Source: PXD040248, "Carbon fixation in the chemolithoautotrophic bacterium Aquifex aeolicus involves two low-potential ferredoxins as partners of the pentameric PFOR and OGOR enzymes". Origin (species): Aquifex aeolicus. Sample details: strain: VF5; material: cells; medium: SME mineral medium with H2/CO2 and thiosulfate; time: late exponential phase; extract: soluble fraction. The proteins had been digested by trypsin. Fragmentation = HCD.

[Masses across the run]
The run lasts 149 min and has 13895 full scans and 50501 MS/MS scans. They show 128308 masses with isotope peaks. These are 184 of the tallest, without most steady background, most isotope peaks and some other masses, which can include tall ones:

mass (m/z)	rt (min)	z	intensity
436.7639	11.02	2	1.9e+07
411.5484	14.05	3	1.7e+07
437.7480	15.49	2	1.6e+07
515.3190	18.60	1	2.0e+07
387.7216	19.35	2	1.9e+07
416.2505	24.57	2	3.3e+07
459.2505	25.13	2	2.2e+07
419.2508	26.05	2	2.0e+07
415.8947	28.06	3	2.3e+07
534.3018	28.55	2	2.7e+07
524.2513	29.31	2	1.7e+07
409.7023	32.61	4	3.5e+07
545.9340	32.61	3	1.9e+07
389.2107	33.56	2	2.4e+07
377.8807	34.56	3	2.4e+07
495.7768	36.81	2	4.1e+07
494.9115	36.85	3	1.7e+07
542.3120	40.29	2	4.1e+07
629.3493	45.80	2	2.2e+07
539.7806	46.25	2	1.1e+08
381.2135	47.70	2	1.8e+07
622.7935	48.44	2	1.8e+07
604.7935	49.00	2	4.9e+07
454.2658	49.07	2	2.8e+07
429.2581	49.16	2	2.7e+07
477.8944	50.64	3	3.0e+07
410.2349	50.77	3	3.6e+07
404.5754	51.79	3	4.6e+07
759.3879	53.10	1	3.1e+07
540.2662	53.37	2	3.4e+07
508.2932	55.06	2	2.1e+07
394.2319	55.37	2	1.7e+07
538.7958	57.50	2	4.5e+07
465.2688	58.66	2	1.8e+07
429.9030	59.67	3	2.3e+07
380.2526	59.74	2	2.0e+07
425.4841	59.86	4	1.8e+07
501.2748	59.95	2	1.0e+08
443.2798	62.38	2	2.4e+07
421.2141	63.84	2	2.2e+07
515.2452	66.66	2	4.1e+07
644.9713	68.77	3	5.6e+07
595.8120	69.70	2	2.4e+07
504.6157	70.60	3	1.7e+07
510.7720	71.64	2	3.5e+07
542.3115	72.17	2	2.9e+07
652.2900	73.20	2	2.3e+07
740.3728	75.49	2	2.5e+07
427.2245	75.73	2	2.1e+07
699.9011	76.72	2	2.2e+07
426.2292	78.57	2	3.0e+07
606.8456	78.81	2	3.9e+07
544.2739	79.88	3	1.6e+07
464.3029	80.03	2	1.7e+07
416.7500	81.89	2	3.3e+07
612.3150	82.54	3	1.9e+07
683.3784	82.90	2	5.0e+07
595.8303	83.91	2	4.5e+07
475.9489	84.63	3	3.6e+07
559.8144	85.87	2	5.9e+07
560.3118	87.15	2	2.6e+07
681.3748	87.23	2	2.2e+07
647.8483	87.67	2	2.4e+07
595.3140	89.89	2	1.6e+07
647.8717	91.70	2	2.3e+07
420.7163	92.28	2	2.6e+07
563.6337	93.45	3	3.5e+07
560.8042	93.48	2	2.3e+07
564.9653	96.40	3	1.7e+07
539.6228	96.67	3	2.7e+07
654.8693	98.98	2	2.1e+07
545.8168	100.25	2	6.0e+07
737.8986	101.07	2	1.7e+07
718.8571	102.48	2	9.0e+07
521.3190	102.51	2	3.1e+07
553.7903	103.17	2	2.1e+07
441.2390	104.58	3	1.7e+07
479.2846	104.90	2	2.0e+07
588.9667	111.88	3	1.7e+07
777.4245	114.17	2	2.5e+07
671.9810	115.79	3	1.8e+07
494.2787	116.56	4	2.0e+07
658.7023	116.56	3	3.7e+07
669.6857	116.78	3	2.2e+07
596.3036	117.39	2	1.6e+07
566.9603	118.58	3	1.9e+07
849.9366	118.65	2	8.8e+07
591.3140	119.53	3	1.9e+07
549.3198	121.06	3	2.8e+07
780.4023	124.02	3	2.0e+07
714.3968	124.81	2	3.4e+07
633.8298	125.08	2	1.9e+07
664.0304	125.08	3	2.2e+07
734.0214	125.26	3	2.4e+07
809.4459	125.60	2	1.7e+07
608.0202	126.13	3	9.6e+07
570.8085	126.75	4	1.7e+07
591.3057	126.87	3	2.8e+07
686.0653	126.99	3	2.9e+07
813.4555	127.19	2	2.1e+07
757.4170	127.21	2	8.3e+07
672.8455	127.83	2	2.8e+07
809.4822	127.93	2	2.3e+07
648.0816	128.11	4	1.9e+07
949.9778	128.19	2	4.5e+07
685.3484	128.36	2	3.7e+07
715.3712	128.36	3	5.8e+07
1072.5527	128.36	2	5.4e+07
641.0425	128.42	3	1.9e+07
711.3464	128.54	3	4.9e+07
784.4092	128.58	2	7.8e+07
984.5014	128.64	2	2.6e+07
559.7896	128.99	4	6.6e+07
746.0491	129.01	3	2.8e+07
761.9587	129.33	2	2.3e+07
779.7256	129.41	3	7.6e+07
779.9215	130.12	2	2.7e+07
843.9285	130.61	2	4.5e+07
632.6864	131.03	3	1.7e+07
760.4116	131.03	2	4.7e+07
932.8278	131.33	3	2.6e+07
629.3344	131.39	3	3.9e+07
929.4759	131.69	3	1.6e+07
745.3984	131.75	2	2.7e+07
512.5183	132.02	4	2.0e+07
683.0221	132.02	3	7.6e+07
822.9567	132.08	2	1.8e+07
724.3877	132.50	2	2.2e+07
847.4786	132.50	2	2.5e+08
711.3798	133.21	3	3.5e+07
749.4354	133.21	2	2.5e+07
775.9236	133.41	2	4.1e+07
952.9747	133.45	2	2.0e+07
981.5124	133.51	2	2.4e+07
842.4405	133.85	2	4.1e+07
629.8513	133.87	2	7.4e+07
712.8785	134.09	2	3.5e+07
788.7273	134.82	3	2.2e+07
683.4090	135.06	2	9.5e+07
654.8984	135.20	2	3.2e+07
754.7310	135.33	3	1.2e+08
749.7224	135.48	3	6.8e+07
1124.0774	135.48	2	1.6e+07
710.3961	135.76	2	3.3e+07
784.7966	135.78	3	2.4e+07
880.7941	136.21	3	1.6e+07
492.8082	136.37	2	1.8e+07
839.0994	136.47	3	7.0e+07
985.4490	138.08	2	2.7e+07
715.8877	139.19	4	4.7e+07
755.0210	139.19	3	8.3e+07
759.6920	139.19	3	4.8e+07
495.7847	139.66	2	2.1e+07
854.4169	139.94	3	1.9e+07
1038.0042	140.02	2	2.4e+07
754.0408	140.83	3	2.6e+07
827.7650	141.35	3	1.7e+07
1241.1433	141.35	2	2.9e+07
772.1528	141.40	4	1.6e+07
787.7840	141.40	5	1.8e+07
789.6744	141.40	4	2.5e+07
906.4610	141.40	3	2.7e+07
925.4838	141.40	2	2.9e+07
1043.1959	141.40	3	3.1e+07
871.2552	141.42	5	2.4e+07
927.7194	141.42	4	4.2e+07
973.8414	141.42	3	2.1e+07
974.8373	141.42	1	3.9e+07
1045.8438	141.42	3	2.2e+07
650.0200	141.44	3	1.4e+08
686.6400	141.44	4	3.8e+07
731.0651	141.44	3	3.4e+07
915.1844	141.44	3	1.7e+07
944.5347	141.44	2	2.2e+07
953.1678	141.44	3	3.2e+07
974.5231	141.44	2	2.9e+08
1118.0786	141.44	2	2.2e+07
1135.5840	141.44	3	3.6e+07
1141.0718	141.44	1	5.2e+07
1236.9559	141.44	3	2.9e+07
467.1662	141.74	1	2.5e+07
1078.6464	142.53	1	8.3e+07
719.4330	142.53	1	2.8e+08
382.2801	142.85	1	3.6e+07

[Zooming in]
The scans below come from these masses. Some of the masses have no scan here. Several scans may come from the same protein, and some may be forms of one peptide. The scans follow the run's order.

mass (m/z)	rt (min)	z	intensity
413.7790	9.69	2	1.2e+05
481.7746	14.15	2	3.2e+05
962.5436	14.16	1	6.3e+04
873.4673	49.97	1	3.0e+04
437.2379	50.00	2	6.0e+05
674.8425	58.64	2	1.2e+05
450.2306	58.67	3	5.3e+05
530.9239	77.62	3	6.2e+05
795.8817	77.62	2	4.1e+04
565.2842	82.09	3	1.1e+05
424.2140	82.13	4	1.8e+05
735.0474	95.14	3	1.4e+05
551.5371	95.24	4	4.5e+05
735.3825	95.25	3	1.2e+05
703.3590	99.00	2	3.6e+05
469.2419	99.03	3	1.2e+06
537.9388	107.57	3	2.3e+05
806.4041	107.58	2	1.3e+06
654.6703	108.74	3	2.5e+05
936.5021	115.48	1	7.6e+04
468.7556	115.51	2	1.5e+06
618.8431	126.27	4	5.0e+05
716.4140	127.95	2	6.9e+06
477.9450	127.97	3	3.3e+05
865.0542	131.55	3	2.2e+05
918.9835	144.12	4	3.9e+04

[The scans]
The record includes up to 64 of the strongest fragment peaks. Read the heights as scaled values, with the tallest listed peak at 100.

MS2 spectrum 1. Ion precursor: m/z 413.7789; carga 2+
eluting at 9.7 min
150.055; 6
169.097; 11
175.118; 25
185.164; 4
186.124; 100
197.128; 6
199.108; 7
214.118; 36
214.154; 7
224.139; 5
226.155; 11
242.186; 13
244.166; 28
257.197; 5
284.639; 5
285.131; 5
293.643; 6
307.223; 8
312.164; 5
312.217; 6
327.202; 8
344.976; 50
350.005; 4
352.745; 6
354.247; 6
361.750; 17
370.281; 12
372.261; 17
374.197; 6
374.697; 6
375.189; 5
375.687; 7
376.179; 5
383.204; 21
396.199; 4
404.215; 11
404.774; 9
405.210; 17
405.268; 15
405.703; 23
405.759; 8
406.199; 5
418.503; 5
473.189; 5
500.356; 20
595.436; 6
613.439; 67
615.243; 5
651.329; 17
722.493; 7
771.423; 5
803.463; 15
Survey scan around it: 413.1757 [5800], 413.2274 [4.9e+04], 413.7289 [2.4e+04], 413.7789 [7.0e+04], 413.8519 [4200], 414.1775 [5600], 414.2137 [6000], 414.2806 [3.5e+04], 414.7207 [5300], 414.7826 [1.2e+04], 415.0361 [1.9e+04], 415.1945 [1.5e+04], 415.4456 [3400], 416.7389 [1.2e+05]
Top candidate: NVIKKPK
Probability: 0.50
Alternatives: none
Protein: Alcohol dehydrogenase (adh1, O67374), if the peptide is right
Assignments:
m/z 186.124: a2
m/z 214.118: b2
m/z 226.155: y2-H2O
m/z 242.186: int. IK
m/z 244.166: y2
m/z 257.197: int. KK
m/z 307.223: y5²⁺
m/z 327.202: b3
m/z 354.247: y3-H2O
m/z 370.281: int. IKK
m/z 372.261: y3
m/z 404.774: precursor-H2O²⁺
m/z 405.268: precursor-NH3²⁺
m/z 500.356: y4
m/z 613.439: y5

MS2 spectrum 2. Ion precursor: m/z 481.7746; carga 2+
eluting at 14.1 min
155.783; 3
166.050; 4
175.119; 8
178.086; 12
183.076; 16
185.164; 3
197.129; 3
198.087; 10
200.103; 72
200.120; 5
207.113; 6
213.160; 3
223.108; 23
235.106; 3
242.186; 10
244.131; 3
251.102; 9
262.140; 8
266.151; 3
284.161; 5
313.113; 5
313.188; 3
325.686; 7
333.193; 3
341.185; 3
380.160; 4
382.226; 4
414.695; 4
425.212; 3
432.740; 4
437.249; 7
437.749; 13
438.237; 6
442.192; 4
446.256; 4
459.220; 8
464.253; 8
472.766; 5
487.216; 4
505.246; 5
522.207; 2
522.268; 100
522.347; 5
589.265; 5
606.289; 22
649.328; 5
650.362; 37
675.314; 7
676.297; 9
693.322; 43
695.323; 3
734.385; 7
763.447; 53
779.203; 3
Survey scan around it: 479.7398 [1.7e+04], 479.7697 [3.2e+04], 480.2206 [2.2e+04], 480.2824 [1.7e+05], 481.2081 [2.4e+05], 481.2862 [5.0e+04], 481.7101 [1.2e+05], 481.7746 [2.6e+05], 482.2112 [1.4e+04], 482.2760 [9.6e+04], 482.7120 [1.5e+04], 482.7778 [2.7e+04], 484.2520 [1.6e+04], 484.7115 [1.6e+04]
Top candidate: AQIKPYSR
Probability: 0.99
Alternatives: none
Protein: Alcohol dehydrogenase (adh1, O67374)
Assignments:
m/z 175.119: y1
m/z 183.076: b2-NH3
m/z 200.103: b2
m/z 223.108: int. YS-CO
m/z 242.186: int. IK
m/z 251.102: int. YS
m/z 313.188: b3
m/z 325.686: y5²⁺
m/z 382.226: y6²⁺
m/z 425.212: y3
m/z 437.249: y7-H2O²⁺
m/z 446.256: y7²⁺
m/z 472.766: precursor-H2O²⁺
m/z 505.246: y4-NH3
m/z 522.268: y4
m/z 650.362: y5
m/z 763.447: y6

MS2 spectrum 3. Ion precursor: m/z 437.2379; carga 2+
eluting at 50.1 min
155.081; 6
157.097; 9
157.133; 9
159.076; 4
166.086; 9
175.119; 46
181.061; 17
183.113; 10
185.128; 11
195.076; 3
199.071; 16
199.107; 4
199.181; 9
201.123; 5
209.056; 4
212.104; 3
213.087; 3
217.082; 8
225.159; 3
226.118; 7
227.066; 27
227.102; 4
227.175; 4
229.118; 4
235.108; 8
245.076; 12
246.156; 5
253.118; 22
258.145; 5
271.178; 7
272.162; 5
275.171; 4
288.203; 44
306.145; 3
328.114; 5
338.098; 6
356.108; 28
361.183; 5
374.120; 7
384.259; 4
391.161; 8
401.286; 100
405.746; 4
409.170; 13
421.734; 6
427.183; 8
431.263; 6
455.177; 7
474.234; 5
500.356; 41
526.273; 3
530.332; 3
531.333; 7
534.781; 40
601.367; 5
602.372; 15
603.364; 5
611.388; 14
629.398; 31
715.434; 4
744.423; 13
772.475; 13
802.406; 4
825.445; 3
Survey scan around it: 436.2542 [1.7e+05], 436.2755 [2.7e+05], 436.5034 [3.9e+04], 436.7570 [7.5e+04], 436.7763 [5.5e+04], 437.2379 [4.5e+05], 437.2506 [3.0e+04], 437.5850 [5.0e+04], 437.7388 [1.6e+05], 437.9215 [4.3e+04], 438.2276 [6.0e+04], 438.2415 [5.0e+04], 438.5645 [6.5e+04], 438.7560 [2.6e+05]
Top candidate: EDEVLIR
Probability: 0.99
Alternatives: none
Protein: Alcohol dehydrogenase (adh1, O67374)
Assignments:
m/z 175.119: y1
m/z 199.181: int. LI-CO
m/z 201.123: int. EV-CO
m/z 217.082: a2
m/z 227.066: b2-H2O
m/z 227.175: int. LI
m/z 229.118: int. EV
m/z 245.076: b2
m/z 271.178: y2-NH3
m/z 288.203: y2
m/z 356.108: b3-H2O
m/z 374.120: b3
m/z 384.259: y3-NH3
m/z 401.286: y3
m/z 455.177: b4-H2O
m/z 500.356: y4
m/z 611.388: y5-H2O
m/z 629.398: y5
m/z 744.423: y6

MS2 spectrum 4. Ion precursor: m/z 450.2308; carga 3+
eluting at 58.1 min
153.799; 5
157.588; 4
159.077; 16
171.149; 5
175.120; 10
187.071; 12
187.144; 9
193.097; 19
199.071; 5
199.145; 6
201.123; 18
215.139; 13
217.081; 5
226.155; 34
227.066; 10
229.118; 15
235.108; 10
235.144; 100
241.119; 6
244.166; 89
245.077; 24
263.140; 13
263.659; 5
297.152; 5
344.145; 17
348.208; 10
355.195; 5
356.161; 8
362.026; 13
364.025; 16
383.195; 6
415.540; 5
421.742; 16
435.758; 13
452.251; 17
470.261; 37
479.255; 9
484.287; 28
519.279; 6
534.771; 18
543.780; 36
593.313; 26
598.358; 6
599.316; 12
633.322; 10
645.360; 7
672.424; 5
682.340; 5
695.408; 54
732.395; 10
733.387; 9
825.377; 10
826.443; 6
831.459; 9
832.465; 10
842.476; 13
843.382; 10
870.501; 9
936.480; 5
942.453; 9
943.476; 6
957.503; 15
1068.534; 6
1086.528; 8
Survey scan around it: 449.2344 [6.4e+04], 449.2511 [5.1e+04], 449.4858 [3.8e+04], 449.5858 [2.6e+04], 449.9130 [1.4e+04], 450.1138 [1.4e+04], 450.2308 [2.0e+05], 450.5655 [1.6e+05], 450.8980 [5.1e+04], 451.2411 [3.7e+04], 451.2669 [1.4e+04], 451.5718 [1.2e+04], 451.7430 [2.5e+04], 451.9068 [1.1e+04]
Top candidate: YVEDFPKPEPK
Probability: 0.99
Alternatives: none
Protein: Alcohol dehydrogenase (adh1, O67374)
Assignments:
m/z 201.123: int. VE-CO
m/z 217.081: int. ED-CO
m/z 226.155: y2-H2O
m/z 227.066: int. ED-H2O
m/z 229.118: int. VE
m/z 235.144: a2
m/z 244.166: y2
m/z 245.077: int. ED
m/z 263.140: b2
m/z 344.145: int. VED
m/z 348.208: y6²⁺
m/z 355.195: y3-H2O
m/z 421.742: y7²⁺
m/z 452.251: y4-H2O
m/z 470.261: y4
m/z 479.255: y8²⁺
m/z 534.771: y9-H2O²⁺
m/z 543.780: y9²⁺
m/z 593.313: y10²⁺
m/z 598.358: y5
m/z 695.408: y6
m/z 842.476: y7
m/z 957.503: y8
m/z 1068.534: y9-H2O

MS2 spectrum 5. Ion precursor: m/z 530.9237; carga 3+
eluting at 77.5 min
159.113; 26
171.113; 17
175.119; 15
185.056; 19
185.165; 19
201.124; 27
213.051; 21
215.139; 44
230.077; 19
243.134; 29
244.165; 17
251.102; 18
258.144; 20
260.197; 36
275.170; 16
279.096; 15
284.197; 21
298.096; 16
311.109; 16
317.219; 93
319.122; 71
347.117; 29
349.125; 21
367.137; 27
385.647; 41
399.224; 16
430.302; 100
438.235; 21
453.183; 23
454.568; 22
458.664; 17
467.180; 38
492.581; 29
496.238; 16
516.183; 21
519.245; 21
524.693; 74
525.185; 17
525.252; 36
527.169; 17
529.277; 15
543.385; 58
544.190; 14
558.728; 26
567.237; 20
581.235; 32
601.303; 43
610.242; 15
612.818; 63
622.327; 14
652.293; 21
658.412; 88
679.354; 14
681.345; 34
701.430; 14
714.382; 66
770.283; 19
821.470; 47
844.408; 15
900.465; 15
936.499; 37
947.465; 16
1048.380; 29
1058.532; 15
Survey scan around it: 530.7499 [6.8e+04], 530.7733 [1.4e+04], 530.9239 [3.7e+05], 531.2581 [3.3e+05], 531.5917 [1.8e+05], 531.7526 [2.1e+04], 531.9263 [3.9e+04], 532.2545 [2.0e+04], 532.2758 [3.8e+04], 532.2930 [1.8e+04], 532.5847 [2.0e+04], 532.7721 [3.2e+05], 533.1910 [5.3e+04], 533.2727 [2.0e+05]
Top candidate: DNHC[+57.0215]KDYDILGLK
Probability: 0.99
Alternatives: none
Protein: Alcohol dehydrogenase (adh1, O67374)
Assignments:
m/z 159.113: y3²⁺
m/z 171.113: int. LG
m/z 213.051: b2-NH3
m/z 230.077: b2
m/z 251.102: int. DY-CO
m/z 260.197: y2
m/z 279.096: int. DY
m/z 284.197: int. ILG
m/z 298.096: int. HC[+57.0215]
m/z 317.219: y3
m/z 349.125: b3-H2O
m/z 367.137: b3
m/z 385.647: b6²⁺
m/z 399.224: int. DILG
m/z 430.302: y4
m/z 454.568: y11³⁺
m/z 458.664: b7-NH3²⁺
m/z 467.180: b7²⁺
m/z 492.581: y12³⁺
m/z 516.183: b8-NH3²⁺
m/z 524.693: b8²⁺
m/z 525.252: precursor-NH3³⁺
m/z 527.169: b4
m/z 543.385: y5
m/z 581.235: b9²⁺
m/z 612.818: y10²⁺
m/z 658.412: y6
m/z 681.345: y11²⁺
m/z 770.283: b6
m/z 821.470: y7
m/z 936.499: y8
m/z 1048.380: b8

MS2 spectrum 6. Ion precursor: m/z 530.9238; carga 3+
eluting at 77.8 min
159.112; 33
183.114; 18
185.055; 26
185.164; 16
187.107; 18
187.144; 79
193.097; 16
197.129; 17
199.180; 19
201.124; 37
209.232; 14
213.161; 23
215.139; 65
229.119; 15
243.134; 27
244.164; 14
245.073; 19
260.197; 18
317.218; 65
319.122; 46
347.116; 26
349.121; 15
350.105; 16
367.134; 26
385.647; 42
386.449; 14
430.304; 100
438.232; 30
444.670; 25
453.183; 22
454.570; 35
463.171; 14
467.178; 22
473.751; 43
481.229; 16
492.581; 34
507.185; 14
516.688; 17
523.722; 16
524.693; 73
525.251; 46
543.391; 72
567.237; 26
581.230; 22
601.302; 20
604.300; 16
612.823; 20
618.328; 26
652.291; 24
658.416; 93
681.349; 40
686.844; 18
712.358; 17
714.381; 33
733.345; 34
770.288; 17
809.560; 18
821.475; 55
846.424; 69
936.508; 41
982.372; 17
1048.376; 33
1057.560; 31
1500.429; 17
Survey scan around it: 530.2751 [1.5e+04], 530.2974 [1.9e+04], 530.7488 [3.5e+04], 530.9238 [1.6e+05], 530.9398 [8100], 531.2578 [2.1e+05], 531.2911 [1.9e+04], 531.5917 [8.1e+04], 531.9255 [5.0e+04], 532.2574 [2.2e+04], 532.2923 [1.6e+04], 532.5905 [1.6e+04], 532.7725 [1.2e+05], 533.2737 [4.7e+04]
The same precursor as scan 5 and at about the same time. The peaks in common include that scan's y5, y6, y7, y8, y10²⁺, y11²⁺, y11³⁺ and y12³⁺.
Top candidate: DNHC[+57.0215]KDYDILGLK
Probability: 0.99
Alternatives: none
Protein: Alcohol dehydrogenase (adh1, O67374)
Assignments:
m/z 159.112: y3²⁺
m/z 201.124: int. DI-CO
m/z 229.119: int. DI
m/z 260.197: y2
m/z 317.218: y3
m/z 349.121: b3-H2O
m/z 350.105: b3-NH3
m/z 367.134: b3
m/z 385.647: b6²⁺
m/z 430.304: y4
m/z 454.570: y11³⁺
m/z 467.178: b7²⁺
m/z 492.581: y12³⁺
m/z 524.693: b8²⁺
m/z 525.251: precursor-NH3³⁺
m/z 543.391: y5
m/z 581.230: b9²⁺
m/z 604.300: y10-NH3²⁺
m/z 612.823: y10²⁺
m/z 658.416: y6
m/z 681.349: y11²⁺
m/z 770.288: b6
m/z 821.475: y7
m/z 936.508: y8
m/z 1048.376: b8

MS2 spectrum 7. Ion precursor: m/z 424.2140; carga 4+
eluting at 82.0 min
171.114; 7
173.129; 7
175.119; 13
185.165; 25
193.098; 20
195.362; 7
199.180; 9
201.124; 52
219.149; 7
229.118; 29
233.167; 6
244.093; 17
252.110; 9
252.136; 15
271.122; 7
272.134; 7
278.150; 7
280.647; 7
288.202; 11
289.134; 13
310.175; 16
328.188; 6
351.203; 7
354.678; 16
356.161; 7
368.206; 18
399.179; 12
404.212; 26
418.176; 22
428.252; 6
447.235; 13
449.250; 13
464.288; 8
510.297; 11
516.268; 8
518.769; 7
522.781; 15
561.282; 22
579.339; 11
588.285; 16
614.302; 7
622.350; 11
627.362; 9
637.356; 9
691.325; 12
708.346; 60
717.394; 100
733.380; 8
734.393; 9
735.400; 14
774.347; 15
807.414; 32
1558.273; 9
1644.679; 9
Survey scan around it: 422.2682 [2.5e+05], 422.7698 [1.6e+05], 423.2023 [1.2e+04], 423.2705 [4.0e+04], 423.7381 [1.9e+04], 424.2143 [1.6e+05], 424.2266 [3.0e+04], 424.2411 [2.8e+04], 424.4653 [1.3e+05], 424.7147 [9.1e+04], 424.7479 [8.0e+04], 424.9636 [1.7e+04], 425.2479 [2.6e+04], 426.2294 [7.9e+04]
Top candidate: C[+57.0215]KELGADLVFNHYK
Probability: 0.99
Alternatives: none
Protein: Alcohol dehydrogenase (adh1, O67374)
Assignments:
m/z 244.093: int. GAD
m/z 271.122: b2-H2O
m/z 289.134: b2
m/z 310.175: y2
m/z 328.188: int. DLV
m/z 354.678: y5²⁺
m/z 399.179: int. FNH
m/z 404.212: y6²⁺
m/z 418.176: b3
m/z 428.252: int. KELG
m/z 447.235: y3
m/z 561.282: y4
m/z 588.285: b5
m/z 691.325: y5-NH3
m/z 708.346: y5
m/z 774.347: b7
m/z 807.414: y6

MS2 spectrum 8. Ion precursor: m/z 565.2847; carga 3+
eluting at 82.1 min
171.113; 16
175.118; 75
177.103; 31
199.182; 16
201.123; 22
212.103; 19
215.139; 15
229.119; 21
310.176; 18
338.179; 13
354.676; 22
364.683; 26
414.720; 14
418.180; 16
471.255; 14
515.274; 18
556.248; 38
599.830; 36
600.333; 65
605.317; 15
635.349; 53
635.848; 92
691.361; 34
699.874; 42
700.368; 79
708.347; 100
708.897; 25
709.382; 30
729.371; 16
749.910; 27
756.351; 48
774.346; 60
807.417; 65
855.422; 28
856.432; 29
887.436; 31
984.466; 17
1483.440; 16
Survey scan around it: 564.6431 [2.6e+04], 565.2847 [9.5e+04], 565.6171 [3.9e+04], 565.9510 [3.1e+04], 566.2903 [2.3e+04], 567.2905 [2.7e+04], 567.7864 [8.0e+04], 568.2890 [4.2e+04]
Same neutral mass as scan 7, at another charge and at about the same time. The peaks in common include scan 7's b3, b7, y2, y5, y5²⁺ and y6.
Top candidate: C[+57.0215]KELGADLVFNHYK
Probability: 0.90
Alternatives: none
Protein: Alcohol dehydrogenase (adh1, O67374)
Assignments:
m/z 310.176: y2
m/z 354.676: y5²⁺
m/z 418.180: b3
m/z 708.347: y5
m/z 774.346: b7
m/z 807.417: y6
m/z 887.436: b8

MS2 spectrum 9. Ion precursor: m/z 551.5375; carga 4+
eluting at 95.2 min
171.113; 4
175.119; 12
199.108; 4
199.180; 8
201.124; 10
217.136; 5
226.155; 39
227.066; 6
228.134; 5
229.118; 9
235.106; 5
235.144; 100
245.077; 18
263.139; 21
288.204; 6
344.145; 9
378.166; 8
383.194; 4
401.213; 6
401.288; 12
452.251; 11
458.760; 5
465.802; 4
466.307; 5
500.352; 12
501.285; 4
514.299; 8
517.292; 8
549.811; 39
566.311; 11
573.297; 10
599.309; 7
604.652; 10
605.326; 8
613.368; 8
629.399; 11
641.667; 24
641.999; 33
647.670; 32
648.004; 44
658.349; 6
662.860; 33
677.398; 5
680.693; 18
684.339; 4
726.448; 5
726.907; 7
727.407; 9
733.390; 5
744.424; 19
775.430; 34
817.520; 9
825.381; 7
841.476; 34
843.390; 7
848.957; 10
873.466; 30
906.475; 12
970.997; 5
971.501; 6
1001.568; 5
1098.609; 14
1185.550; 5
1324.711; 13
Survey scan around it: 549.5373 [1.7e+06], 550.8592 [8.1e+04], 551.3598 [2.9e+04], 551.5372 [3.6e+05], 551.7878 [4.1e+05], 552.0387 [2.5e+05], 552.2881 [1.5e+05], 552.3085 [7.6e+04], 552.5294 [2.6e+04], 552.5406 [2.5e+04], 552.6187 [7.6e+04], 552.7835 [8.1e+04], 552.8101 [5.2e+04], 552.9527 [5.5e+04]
Compared with scan 4, the neutral mass is about 854.45 Da heavier. Recurring here: scan 4's b2. Shifted by that mass, divided by the ion's charge: scan 4's y2 to 1098.609 (y9 here), y4 to 1324.711 (y11 here), y6²⁺ to 775.430 (y13²⁺ here), y7²⁺ to 848.957 (y14²⁺ here), y8²⁺ to 906.475 (y15²⁺ here).
Top candidate: YVEDFPKPEPKEDEVLIR
Probability: 0.99
Alternatives: none
Protein: Alcohol dehydrogenase (adh1, O67374)
Assignments:
m/z 175.119: y1
m/z 201.124: int. VE-CO
m/z 226.155: int. PK
m/z 227.066: int. ED-H2O
m/z 229.118: int. VE
m/z 235.144: a2
m/z 245.077: int. ED
m/z 263.139: b2
m/z 288.204: y2
m/z 344.145: int. VED
m/z 401.288: y3
m/z 452.251: int. PKPE
m/z 500.352: y4
m/z 501.285: y8²⁺
m/z 517.292: y13³⁺
m/z 549.811: y9²⁺
m/z 566.311: y14³⁺
m/z 604.652: y15³⁺
m/z 605.326: y10-H2O²⁺
m/z 629.399: y5
m/z 647.670: y16³⁺
m/z 648.004: y16³⁺ iso1
m/z 662.860: y11²⁺
m/z 677.398: int. PKPEPK
m/z 680.693: y17³⁺
m/z 726.907: y12²⁺
m/z 727.407: y6-NH3
m/z 744.424: y6
m/z 775.430: y13²⁺
m/z 843.390: b14-H2O²⁺
m/z 848.957: y14²⁺
m/z 873.466: y7
m/z 906.475: y15²⁺
m/z 970.997: y16²⁺
m/z 971.501: y16²⁺ iso1
m/z 1001.568: y8
m/z 1098.609: y9
m/z 1185.550: b10-NH3
m/z 1324.711: y11
Further peaks fit a co-eluting peptide: YVDLVIPER/2 at m/z 552.31, with b3 378.166, y3 401.213, y4 514.299, y5 613.368, y6 726.448, y7 841.476

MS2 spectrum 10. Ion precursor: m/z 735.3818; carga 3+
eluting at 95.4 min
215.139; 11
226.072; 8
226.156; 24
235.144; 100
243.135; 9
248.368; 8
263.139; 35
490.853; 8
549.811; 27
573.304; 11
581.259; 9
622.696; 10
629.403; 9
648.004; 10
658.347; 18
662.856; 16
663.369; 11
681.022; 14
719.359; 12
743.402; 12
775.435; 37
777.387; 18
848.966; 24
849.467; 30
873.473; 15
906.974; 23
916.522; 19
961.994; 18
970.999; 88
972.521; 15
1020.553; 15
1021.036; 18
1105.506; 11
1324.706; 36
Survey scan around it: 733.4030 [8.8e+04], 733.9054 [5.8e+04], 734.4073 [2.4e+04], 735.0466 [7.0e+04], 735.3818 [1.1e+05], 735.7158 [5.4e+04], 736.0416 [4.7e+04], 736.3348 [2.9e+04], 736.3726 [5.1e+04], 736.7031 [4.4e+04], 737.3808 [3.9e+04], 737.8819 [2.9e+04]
Top candidate: YVEDFPKPEPKEDEVLIR isolated at M+1
Probability: 0.90
Alternatives: none
Protein: Alcohol dehydrogenase (adh1, O67374)
Assignments:
m/z 226.156: int. PK
m/z 235.144: a2
m/z 263.139: b2
m/z 549.811: y9²⁺
m/z 629.403: y5
m/z 662.856: y11²⁺
m/z 775.435: y13²⁺
m/z 848.966: y14²⁺
m/z 849.467: y14²⁺ iso1
m/z 873.473: y7
m/z 961.994: y16-H2O²⁺
m/z 970.999: y16²⁺
m/z 1020.553: y17²⁺
m/z 1105.506: b9
m/z 1324.706: y11

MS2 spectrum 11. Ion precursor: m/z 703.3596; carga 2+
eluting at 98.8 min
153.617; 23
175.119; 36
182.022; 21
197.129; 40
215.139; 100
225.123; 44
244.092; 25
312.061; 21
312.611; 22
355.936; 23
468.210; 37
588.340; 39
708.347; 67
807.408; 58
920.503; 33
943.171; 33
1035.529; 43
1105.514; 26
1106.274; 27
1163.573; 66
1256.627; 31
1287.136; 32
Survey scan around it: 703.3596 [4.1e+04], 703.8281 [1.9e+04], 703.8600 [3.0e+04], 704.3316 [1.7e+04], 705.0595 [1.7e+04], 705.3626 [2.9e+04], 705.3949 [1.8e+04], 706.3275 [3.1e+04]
Top candidate: ELGADLVFNHYK
Probability: 0.90
Alternatives: none
Protein: Alcohol dehydrogenase (adh1, O67374)
Assignments:
m/z 215.139: a2
m/z 225.123: b2-H2O
m/z 244.092: int. GAD
m/z 468.210: b5-H2O
m/z 708.347: y5
m/z 807.408: y6
m/z 920.503: y7
m/z 1035.529: y8
m/z 1163.573: y10

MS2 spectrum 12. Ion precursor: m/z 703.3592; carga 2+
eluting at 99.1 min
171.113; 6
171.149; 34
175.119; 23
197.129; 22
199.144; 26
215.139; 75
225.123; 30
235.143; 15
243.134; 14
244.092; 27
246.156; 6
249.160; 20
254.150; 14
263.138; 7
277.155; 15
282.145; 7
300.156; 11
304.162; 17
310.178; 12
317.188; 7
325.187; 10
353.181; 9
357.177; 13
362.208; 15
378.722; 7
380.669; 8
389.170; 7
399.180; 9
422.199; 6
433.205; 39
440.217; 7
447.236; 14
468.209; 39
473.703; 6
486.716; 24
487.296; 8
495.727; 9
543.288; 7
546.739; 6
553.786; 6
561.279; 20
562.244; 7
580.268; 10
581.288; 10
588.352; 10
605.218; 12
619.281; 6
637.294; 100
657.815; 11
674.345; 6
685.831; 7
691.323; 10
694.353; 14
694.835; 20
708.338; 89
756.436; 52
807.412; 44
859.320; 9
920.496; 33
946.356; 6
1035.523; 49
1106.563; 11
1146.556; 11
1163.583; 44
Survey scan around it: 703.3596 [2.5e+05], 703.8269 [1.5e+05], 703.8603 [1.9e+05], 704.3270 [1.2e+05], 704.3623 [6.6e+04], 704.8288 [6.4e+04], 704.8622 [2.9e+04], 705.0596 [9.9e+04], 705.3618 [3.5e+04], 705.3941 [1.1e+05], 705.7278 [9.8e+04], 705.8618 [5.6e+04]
Same precursor as scan 11 and at about the same time. Shared peaks include that scan's y5, y6, y7, y8 and y10.
Top candidate: ELGADLVFNHYK
Probability: 0.99
Alternatives: none
Protein: Alcohol dehydrogenase (adh1, O67374)
Assignments:
m/z 171.113: int. LG
m/z 215.139: a2
m/z 225.123: b2-H2O
m/z 243.134: b2
m/z 244.092: int. GAD
m/z 282.145: b3-H2O
m/z 300.156: b3
m/z 310.178: y2
m/z 353.181: b4-H2O
m/z 357.177: int. LGAD
m/z 399.180: int. FNH
m/z 447.236: y3
m/z 468.209: b5-H2O
m/z 553.786: y9²⁺
m/z 561.279: y4
m/z 562.244: int. FNHY
m/z 581.288: b6-H2O
m/z 691.323: y5-NH3
m/z 694.353: precursor-H2O²⁺
m/z 694.835: precursor-NH3²⁺
m/z 708.338: y5
m/z 807.412: y6
m/z 920.496: y7
m/z 1035.523: y8
m/z 1106.563: y9
m/z 1146.556: y10-NH3
m/z 1163.583: y10

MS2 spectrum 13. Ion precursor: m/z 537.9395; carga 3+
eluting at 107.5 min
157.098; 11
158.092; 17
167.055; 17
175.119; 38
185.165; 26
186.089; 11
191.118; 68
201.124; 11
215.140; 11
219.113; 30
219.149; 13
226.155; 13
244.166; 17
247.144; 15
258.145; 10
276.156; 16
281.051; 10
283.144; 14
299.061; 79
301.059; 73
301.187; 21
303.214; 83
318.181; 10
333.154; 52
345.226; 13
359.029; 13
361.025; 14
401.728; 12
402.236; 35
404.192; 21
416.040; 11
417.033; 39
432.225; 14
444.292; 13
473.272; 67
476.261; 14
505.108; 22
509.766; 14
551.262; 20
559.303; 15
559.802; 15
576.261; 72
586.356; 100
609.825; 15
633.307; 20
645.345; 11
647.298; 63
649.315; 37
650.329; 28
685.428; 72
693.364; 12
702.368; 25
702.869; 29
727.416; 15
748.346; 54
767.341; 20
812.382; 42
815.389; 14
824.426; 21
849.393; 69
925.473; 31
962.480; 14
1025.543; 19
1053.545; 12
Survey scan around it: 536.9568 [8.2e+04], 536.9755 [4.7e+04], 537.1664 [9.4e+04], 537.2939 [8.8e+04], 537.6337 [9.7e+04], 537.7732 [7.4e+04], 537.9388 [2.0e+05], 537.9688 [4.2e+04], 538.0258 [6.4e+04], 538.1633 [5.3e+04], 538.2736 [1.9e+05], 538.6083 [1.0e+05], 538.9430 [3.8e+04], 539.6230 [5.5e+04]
Top candidate: AFNAFVITTAGNEEK
Probability: 0.99
Alternatives: none
Protein: Alcohol dehydrogenase (adh1, O67374)
Assignments:
m/z 191.118: a2
m/z 219.113: b2
m/z 258.145: y2-H2O
m/z 276.156: y2
m/z 318.181: int. AFV
m/z 333.154: b3
m/z 404.192: b4
m/z 432.225: int. NAFV
m/z 551.262: b5
m/z 576.261: y5
m/z 633.307: b6-NH3
m/z 647.298: y6
m/z 650.329: b6
m/z 748.346: y7
m/z 849.393: y8
m/z 962.480: y9

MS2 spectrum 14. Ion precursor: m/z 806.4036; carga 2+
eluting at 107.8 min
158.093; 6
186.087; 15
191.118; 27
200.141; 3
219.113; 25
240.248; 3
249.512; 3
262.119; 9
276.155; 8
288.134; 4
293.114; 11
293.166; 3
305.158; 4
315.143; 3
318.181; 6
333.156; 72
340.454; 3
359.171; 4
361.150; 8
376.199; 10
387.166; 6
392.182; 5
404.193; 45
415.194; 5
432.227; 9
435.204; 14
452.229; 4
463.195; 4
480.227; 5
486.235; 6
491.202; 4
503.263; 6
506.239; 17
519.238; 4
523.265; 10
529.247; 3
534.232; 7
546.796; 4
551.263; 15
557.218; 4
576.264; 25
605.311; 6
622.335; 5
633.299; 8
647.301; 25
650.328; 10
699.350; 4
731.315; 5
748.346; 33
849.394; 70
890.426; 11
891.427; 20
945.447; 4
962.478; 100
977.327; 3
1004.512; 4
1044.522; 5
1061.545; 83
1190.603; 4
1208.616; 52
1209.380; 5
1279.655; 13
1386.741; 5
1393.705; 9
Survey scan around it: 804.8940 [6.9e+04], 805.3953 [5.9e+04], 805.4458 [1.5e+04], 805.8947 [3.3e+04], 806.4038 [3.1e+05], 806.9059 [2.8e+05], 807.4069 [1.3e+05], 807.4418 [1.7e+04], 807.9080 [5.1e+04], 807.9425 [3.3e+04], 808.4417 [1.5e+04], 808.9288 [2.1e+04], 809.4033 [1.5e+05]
Same neutral mass as scan 13, at another charge and at about the same time. The peaks in common include that scan's b5, b6, y2, y5, y6, y7, y8 and y9.
Top candidate: AFNAFVITTAGNEEK
Probability: 0.99
Alternatives: none
Protein: Alcohol dehydrogenase (adh1, O67374)
Assignments:
m/z 158.093: int. NA-CO
m/z 186.087: int. NA
m/z 191.118: a2
m/z 219.113: b2
m/z 262.119: int. FN
m/z 276.155: y2
m/z 305.158: a3
m/z 315.143: b3-H2O
m/z 318.181: int. AFV
m/z 333.156: b3
m/z 376.199: a4
m/z 387.166: b4-NH3
m/z 404.193: b4
m/z 432.227: int. NAFV
m/z 480.227: int. FNAF
m/z 519.238: y4
m/z 523.265: a5
m/z 534.232: b5-NH3
m/z 551.263: b5
m/z 576.264: y5
m/z 622.335: a6
m/z 633.299: b6-NH3
m/z 647.301: y6
m/z 650.328: b6
m/z 731.315: y7-NH3
m/z 748.346: y7
m/z 849.394: y8
m/z 945.447: y9-NH3
m/z 962.478: y9
m/z 1044.522: y10-NH3
m/z 1061.545: y10
m/z 1208.616: y11
m/z 1279.655: y12
m/z 1393.705: y13

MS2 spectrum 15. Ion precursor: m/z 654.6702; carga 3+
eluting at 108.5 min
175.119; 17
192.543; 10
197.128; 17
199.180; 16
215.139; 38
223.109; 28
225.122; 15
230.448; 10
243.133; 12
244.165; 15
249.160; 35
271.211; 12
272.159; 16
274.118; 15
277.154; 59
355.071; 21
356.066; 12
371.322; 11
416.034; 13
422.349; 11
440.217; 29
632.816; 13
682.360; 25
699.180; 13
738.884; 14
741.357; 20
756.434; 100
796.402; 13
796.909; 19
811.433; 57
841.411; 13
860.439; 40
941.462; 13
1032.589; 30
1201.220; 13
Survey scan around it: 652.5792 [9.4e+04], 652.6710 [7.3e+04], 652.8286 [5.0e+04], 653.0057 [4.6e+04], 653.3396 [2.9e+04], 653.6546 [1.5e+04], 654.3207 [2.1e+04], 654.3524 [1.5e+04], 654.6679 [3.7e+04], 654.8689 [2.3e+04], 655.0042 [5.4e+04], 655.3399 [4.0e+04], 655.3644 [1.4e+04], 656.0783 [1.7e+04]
Top candidate: ELGADLVFNHYKDDVVK
Probability: 0.90
Alternatives: none
Protein: Alcohol dehydrogenase (adh1, O67374)
Assignments:
m/z 215.139: a2
m/z 225.122: b2-H2O
m/z 243.133: b2
m/z 272.159: a3
m/z 632.816: y10²⁺
m/z 682.360: y11²⁺
m/z 738.884: y12²⁺
m/z 796.402: y13²⁺
m/z 796.909: y13²⁺ iso1
m/z 860.439: y15²⁺
m/z 941.462: b9-H2O

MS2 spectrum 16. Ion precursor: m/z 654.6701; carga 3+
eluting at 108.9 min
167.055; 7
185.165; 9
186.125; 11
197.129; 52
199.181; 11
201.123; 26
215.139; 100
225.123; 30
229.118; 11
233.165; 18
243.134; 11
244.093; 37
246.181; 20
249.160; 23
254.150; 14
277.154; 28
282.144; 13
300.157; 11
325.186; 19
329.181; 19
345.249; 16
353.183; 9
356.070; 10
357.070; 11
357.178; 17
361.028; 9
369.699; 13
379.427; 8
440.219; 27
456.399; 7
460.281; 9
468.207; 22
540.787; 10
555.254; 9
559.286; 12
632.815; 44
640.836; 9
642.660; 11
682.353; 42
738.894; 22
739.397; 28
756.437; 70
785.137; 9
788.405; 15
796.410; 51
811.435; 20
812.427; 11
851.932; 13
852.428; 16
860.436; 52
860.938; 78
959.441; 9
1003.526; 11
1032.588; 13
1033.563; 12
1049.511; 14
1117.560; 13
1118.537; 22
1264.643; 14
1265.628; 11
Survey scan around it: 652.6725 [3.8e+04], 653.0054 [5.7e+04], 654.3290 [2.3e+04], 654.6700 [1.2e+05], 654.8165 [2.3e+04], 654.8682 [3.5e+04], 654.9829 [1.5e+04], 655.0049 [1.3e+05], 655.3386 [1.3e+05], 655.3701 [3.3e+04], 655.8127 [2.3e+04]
The same precursor as scan 15 and at about the same time. Shared peaks include scan 15's b2, y10²⁺, y11²⁺, y12²⁺, y13²⁺ and y15²⁺.
Top candidate: ELGADLVFNHYKDDVVK
Probability: 0.99
Alternatives: none
Protein: Alcohol dehydrogenase (adh1, O67374)
Assignments:
m/z 201.123: int. DL-CO
m/z 215.139: a2
m/z 225.123: b2-H2O
m/z 229.118: int. DL
m/z 243.134: b2
m/z 244.093: int. GAD
m/z 246.181: y2
m/z 282.144: b3-H2O
m/z 300.157: b3
m/z 345.249: y3
m/z 353.183: b4-H2O
m/z 357.178: int. LGAD
m/z 460.281: y4
m/z 468.207: b5-H2O
m/z 559.286: y9²⁺
m/z 632.815: y10²⁺
m/z 682.353: y11²⁺
m/z 738.894: y12²⁺
m/z 739.397: y12²⁺ iso1
m/z 796.410: y13²⁺
m/z 851.932: y15-NH3²⁺
m/z 852.428: y15-NH3²⁺ iso1
m/z 860.436: y15²⁺
m/z 860.938: y15²⁺ iso1
m/z 1003.526: y8
m/z 1117.560: y9
m/z 1264.643: y10

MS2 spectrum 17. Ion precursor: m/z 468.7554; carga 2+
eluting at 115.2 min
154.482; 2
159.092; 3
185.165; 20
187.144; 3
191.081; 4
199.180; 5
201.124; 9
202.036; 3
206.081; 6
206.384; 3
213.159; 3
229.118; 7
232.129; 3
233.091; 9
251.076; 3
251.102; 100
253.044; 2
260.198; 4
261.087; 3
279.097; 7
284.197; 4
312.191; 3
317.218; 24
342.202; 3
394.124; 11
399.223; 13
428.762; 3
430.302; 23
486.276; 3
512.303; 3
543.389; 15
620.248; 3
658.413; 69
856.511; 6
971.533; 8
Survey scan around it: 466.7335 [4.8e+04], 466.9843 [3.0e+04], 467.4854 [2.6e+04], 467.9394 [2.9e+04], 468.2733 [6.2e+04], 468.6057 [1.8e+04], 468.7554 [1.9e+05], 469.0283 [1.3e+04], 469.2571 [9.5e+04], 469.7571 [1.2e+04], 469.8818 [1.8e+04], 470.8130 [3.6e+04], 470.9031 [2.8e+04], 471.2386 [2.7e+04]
Against scan 5, this peptide measures about 654.25 Da lighter. Recurring here: that scan's y2, y3, y4, y5 and y6. Shifted by that mass: scan 5's b8 to 394.124 (b3 here).
Top candidate: DYDILGLK
Probability: 0.99
Alternatives: none
Protein: Alcohol dehydrogenase (adh1, O67374)
Assignments:
m/z 201.124: int. DI-CO
m/z 229.118: int. DI
m/z 251.102: a2
m/z 260.198: y2
m/z 261.087: b2-H2O
m/z 279.097: b2
m/z 284.197: int. ILG
m/z 317.218: y3
m/z 342.202: int. DIL
m/z 394.124: b3
m/z 399.223: int. DILG
m/z 430.302: y4
m/z 543.389: y5
m/z 658.413: y6

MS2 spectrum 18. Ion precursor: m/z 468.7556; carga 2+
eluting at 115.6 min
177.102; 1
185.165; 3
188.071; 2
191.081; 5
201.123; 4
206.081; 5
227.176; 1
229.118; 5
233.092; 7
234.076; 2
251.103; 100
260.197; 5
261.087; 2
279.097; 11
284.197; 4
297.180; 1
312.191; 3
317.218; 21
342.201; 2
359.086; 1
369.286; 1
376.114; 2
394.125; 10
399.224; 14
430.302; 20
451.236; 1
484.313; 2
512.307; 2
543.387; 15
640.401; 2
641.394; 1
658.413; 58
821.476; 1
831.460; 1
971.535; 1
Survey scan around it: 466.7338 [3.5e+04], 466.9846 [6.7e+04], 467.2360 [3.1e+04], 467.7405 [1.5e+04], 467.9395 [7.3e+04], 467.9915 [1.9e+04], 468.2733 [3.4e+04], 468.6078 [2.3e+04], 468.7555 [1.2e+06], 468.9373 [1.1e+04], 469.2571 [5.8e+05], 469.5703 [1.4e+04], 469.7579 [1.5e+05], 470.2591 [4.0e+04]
The same precursor as scan 17 and at about the same time. Recurring here: that scan's b2, b3, y2, y3, y4, y5 and y6.
Top candidate: DYDILGLK
Probability: 0.99
Alternatives: none
Protein: Alcohol dehydrogenase (adh1, O67374)
Assignments:
m/z 201.123: int. DI-CO
m/z 227.176: int. IL
m/z 229.118: int. DI
m/z 251.103: a2
m/z 260.197: y2
m/z 261.087: b2-H2O
m/z 279.097: b2
m/z 284.197: int. ILG
m/z 317.218: y3
m/z 342.201: int. DIL
m/z 376.114: b3-H2O
m/z 394.125: b3
m/z 399.224: int. DILG
m/z 430.302: y4
m/z 543.387: y5
m/z 640.401: y6-H2O
m/z 658.413: y6
m/z 821.476: y7

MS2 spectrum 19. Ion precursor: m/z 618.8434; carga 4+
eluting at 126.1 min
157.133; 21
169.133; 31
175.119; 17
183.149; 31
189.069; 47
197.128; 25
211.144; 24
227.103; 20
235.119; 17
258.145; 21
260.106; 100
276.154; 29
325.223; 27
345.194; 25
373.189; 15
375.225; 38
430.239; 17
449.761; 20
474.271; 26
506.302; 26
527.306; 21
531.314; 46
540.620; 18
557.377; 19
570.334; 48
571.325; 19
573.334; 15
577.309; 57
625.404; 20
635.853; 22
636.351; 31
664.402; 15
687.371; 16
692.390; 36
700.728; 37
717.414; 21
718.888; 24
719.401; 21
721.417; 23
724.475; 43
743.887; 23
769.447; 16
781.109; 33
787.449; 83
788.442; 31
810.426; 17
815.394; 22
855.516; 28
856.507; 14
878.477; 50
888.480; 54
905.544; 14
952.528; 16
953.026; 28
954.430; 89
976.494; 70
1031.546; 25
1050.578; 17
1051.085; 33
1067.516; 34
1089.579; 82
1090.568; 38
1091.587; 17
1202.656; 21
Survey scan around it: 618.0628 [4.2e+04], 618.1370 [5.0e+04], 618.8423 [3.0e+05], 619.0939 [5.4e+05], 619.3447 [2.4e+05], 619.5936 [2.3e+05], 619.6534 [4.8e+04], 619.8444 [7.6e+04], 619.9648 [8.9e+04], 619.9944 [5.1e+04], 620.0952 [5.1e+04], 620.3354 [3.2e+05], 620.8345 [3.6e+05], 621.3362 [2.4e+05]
Top candidate: MGALPVKPELPHILGSDVSGVVEK
Probability: 0.99
Alternatives: none
Protein: Alcohol dehydrogenase (adh1, O67374)
Assignments:
m/z 189.069: b2
m/z 258.145: y2-H2O
m/z 260.106: b3
m/z 276.154: y2
m/z 325.223: int. PVK
m/z 345.194: a4
m/z 373.189: b4
m/z 375.225: y3
m/z 531.314: y5
m/z 635.853: b12²⁺
m/z 636.351: b12²⁺ iso1
m/z 664.402: int. PVKPEL
m/z 692.390: b13²⁺
m/z 700.728: y20³⁺
m/z 717.414: y7
m/z 718.888: y14²⁺
m/z 781.109: y23³⁺
m/z 878.477: b17²⁺
m/z 888.480: y17²⁺
m/z 952.528: y18²⁺
m/z 953.026: y18²⁺ iso1
m/z 976.494: y10
m/z 1089.579: y11
m/z 1202.656: y12

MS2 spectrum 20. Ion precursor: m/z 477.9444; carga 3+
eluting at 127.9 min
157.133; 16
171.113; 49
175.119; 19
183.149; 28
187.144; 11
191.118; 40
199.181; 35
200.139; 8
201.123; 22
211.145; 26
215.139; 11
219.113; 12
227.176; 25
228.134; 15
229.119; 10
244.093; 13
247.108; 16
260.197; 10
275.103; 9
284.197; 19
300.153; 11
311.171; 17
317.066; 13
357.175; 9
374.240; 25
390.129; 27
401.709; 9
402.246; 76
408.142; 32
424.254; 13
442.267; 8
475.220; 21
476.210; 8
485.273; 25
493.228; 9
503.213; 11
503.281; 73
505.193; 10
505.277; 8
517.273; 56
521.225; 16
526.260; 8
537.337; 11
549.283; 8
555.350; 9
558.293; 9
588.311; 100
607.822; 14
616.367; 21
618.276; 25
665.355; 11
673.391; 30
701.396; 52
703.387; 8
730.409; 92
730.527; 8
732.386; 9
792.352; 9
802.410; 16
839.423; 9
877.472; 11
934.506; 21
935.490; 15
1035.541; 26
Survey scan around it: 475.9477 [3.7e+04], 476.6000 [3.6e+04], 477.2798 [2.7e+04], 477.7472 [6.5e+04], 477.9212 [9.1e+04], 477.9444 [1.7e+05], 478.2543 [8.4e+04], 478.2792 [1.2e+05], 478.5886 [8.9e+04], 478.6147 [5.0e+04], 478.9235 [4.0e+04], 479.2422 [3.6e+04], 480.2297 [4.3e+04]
Top candidate: AVILTGFGGIENLK
Probability: 0.99
Alternatives: none
Protein: Alcohol dehydrogenase (adh1, O67374)
Assignments:
m/z 171.113: b2
m/z 228.134: int. GGI
m/z 260.197: y2
m/z 284.197: b3
m/z 300.153: int. GIE
m/z 357.175: int. IEN
m/z 374.240: y3
m/z 485.273: y4-H2O
m/z 503.281: y4
m/z 537.337: b6-H2O
m/z 555.350: b6
m/z 616.367: y5
m/z 673.391: y6
m/z 730.409: y7
m/z 877.472: y8
m/z 934.506: y9
m/z 1035.541: y10
Further peaks fit a co-eluting peptide: EYDIPIIADGGIR/3 at m/z 477.92, with y1 175.119, y4 402.246, b3 408.142, y5 517.273, b4 521.225, y6 588.311, b5 618.276, y7 701.396

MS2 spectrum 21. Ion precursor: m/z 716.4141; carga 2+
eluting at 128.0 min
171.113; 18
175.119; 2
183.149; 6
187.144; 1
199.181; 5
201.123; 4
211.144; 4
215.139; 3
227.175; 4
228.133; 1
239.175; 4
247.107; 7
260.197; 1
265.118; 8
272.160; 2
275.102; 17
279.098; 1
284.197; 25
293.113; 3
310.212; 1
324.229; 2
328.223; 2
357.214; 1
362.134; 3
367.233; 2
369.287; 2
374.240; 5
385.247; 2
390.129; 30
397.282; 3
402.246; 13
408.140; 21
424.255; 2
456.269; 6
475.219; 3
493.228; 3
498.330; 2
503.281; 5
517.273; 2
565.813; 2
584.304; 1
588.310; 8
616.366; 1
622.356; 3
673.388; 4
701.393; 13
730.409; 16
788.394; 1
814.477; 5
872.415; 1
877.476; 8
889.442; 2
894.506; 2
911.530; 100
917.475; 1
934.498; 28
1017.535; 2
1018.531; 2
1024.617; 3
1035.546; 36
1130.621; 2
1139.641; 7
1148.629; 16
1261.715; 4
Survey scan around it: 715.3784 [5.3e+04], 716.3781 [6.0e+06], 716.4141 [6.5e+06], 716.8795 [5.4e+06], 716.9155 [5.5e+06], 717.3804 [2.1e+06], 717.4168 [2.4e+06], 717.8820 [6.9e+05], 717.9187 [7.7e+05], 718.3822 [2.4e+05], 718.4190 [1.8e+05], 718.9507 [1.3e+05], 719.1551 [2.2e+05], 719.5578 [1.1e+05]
Same neutral mass as scan 20, at another charge and at about the same time. Recurring here: scan 20's y3, y4, y5, y6, y7, y8, y9 and y10.
Top candidate: AVILTGFGGIENLK
Probability: 0.99
Alternatives: none
Protein: Alcohol dehydrogenase (adh1, O67374)
Assignments:
m/z 171.113: b2
m/z 187.144: int. LT-CO
m/z 199.181: int. IL-CO
m/z 215.139: int. LT
m/z 227.175: int. IL
m/z 228.133: int. NL
m/z 260.197: y2
m/z 272.160: int. LTG
m/z 284.197: b3
m/z 310.212: int. ILT-H2O
m/z 328.223: int. ILT
m/z 357.214: y3-NH3
m/z 369.287: a4
m/z 374.240: y3
m/z 385.247: int. ILTG
m/z 397.282: b4
m/z 498.330: b5
m/z 503.281: y4
m/z 565.813: y11-H2O²⁺
m/z 616.366: y5
m/z 622.356: y12-H2O²⁺
m/z 673.388: y6
m/z 730.409: y7
m/z 877.476: y8
m/z 911.530: b10-H2O
m/z 917.475: y9-NH3
m/z 934.498: y9
m/z 1017.535: y10-H2O
m/z 1018.531: y10-H2O iso1
m/z 1035.546: y10
m/z 1130.621: y11-H2O
m/z 1148.629: y11
m/z 1261.715: y12
Further peaks fit a co-eluting peptide: EYDIPIIADGGIR/2 at m/z 716.38, with y1 175.119, b2 293.113, y4 402.246, b3 408.140, y5 517.273, y6 588.310, y7 701.393, y8 814.477, y10 1024.617, y11 1139.641

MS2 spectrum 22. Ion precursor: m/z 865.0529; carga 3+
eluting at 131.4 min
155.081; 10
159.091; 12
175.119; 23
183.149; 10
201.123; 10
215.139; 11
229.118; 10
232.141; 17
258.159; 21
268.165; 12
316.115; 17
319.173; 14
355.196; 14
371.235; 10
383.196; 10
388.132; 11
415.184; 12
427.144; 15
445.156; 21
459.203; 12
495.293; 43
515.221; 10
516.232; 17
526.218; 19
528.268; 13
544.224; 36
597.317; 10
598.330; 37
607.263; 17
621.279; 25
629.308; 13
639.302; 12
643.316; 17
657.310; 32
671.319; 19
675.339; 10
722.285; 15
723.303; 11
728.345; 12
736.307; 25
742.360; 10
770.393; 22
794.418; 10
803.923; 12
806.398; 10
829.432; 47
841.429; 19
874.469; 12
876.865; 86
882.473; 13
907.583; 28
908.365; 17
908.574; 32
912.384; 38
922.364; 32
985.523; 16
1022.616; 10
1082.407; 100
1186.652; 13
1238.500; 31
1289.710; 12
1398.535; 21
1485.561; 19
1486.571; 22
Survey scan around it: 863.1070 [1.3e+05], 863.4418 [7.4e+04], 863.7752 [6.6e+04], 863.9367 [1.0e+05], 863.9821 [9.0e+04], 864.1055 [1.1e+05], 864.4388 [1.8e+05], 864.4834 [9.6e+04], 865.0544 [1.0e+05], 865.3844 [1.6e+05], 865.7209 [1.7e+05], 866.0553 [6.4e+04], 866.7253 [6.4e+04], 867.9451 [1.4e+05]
Top candidate: EGEEVIIAPGLSC[+57.0215]GVC[+71.0371]WDC[+57.0215]QSGR
Probability: 0.90
Alternatives: none
Protein: Alcohol dehydrogenase (adh1, O67374)
Assignments:
m/z 155.081: int. PG
m/z 159.091: Imm-W
m/z 175.119: y1
m/z 201.123: int. LS
m/z 229.118: int. EV
m/z 232.141: y2
m/z 268.165: int. PGL
m/z 316.115: b3
m/z 319.173: y3
m/z 355.196: int. PGLS
m/z 415.184: int. GEEV
m/z 427.144: b4-H2O
m/z 445.156: b4
m/z 516.232: a5
m/z 526.218: b5-H2O
m/z 544.224: b5
m/z 607.263: y5
m/z 639.302: b6-H2O
m/z 657.310: b6
m/z 722.285: y6
m/z 770.393: b7
m/z 841.429: b8
m/z 876.865: y15²⁺
m/z 908.365: y7
m/z 912.384: y16²⁺
m/z 1082.407: y8
m/z 1238.500: y10
m/z 1398.535: y11
m/z 1485.561: y12
m/z 1486.571: y12 iso1

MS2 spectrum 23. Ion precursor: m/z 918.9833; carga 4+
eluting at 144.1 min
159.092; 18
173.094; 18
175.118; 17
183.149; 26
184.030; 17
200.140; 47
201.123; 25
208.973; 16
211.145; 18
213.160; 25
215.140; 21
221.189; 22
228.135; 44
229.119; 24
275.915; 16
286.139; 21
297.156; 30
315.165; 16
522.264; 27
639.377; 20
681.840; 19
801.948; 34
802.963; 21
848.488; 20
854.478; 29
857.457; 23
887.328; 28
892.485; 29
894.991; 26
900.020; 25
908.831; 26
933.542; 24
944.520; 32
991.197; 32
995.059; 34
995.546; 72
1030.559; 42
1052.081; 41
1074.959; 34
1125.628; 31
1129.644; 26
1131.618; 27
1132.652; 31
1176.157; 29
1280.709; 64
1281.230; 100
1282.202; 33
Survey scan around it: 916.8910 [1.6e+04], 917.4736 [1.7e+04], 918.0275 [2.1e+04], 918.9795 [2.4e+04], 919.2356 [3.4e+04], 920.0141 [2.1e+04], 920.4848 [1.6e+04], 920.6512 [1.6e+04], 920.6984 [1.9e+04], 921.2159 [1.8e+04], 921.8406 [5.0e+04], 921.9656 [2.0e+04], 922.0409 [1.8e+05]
Top candidate: NLSFEEAASYPLTFLTVWNALVDKAQIKPYSR isolated at M+1
Probability: 0.90
Alternatives: none
Protein: Alcohol dehydrogenase (adh1, O67374)
Assignments:
m/z 159.092: Imm-W
m/z 175.118: y1
m/z 200.140: a2
m/z 228.135: b2
m/z 297.156: b3-H2O
m/z 315.165: b3
m/z 522.264: y4
m/z 801.948: y14²⁺
m/z 894.991: y15²⁺
m/z 944.520: y16²⁺
m/z 1280.709: y22²⁺

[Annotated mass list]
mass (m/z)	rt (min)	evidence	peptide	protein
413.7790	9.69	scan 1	NVIKKPK (only a guess)	adh1, if the peptide is right
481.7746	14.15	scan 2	AQIKPYSR	adh1
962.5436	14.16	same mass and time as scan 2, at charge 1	AQIKPYSR	adh1
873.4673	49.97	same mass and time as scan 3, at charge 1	EDEVLIR	adh1
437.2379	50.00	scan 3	EDEVLIR	adh1
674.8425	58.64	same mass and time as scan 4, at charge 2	YVEDFPKPEPK	adh1
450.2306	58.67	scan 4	YVEDFPKPEPK	adh1
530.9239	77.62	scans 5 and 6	DNHC[+57.0215]KDYDILGLK	adh1
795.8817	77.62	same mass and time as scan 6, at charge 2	DNHC[+57.0215]KDYDILGLK	adh1
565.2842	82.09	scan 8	C[+57.0215]KELGADLVFNHYK	adh1
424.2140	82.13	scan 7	C[+57.0215]KELGADLVFNHYK	adh1
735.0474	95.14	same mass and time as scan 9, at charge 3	YVEDFPKPEPKEDEVLIR	adh1
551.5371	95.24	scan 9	YVEDFPKPEPKEDEVLIR	adh1
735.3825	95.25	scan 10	YVEDFPKPEPKEDEVLIR isolated at M+1	adh1
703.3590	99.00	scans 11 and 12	ELGADLVFNHYK	adh1
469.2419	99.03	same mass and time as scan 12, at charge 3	ELGADLVFNHYK	adh1
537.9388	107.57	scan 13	AFNAFVITTAGNEEK	adh1
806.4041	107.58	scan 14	AFNAFVITTAGNEEK	adh1
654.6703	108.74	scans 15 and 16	ELGADLVFNHYKDDVVK	adh1
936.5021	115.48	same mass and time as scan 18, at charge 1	DYDILGLK	adh1
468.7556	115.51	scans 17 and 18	DYDILGLK	adh1
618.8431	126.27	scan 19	MGALPVKPELPHILGSDVSGVVEK	adh1
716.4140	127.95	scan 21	AVILTGFGGIENLK	adh1
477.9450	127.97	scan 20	AVILTGFGGIENLK	adh1
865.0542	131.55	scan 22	EGEEVIIAPGLSC[+57.0215]GVC[+71.0371]WDC[+57.0215]QSGR	adh1
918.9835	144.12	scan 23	NLSFEEAASYPLTFLTVWNALVDKAQIKPYSR isolated at M+1	adh1

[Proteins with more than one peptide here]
- Scans 2, 3, 4, 5, 6, 7, 8, 9, 10, 11, 12, 13, 14, 15, 16, 17, 18, 19, 20, 21, 22 and 23: 14 peptides of Alcohol dehydrogenase (adh1, O67374). These scans cover residues 3-34, 49-72, 82-117, 139-170, 190-204 and 208-226 of its 343 residues. Scan 1 may belong here too.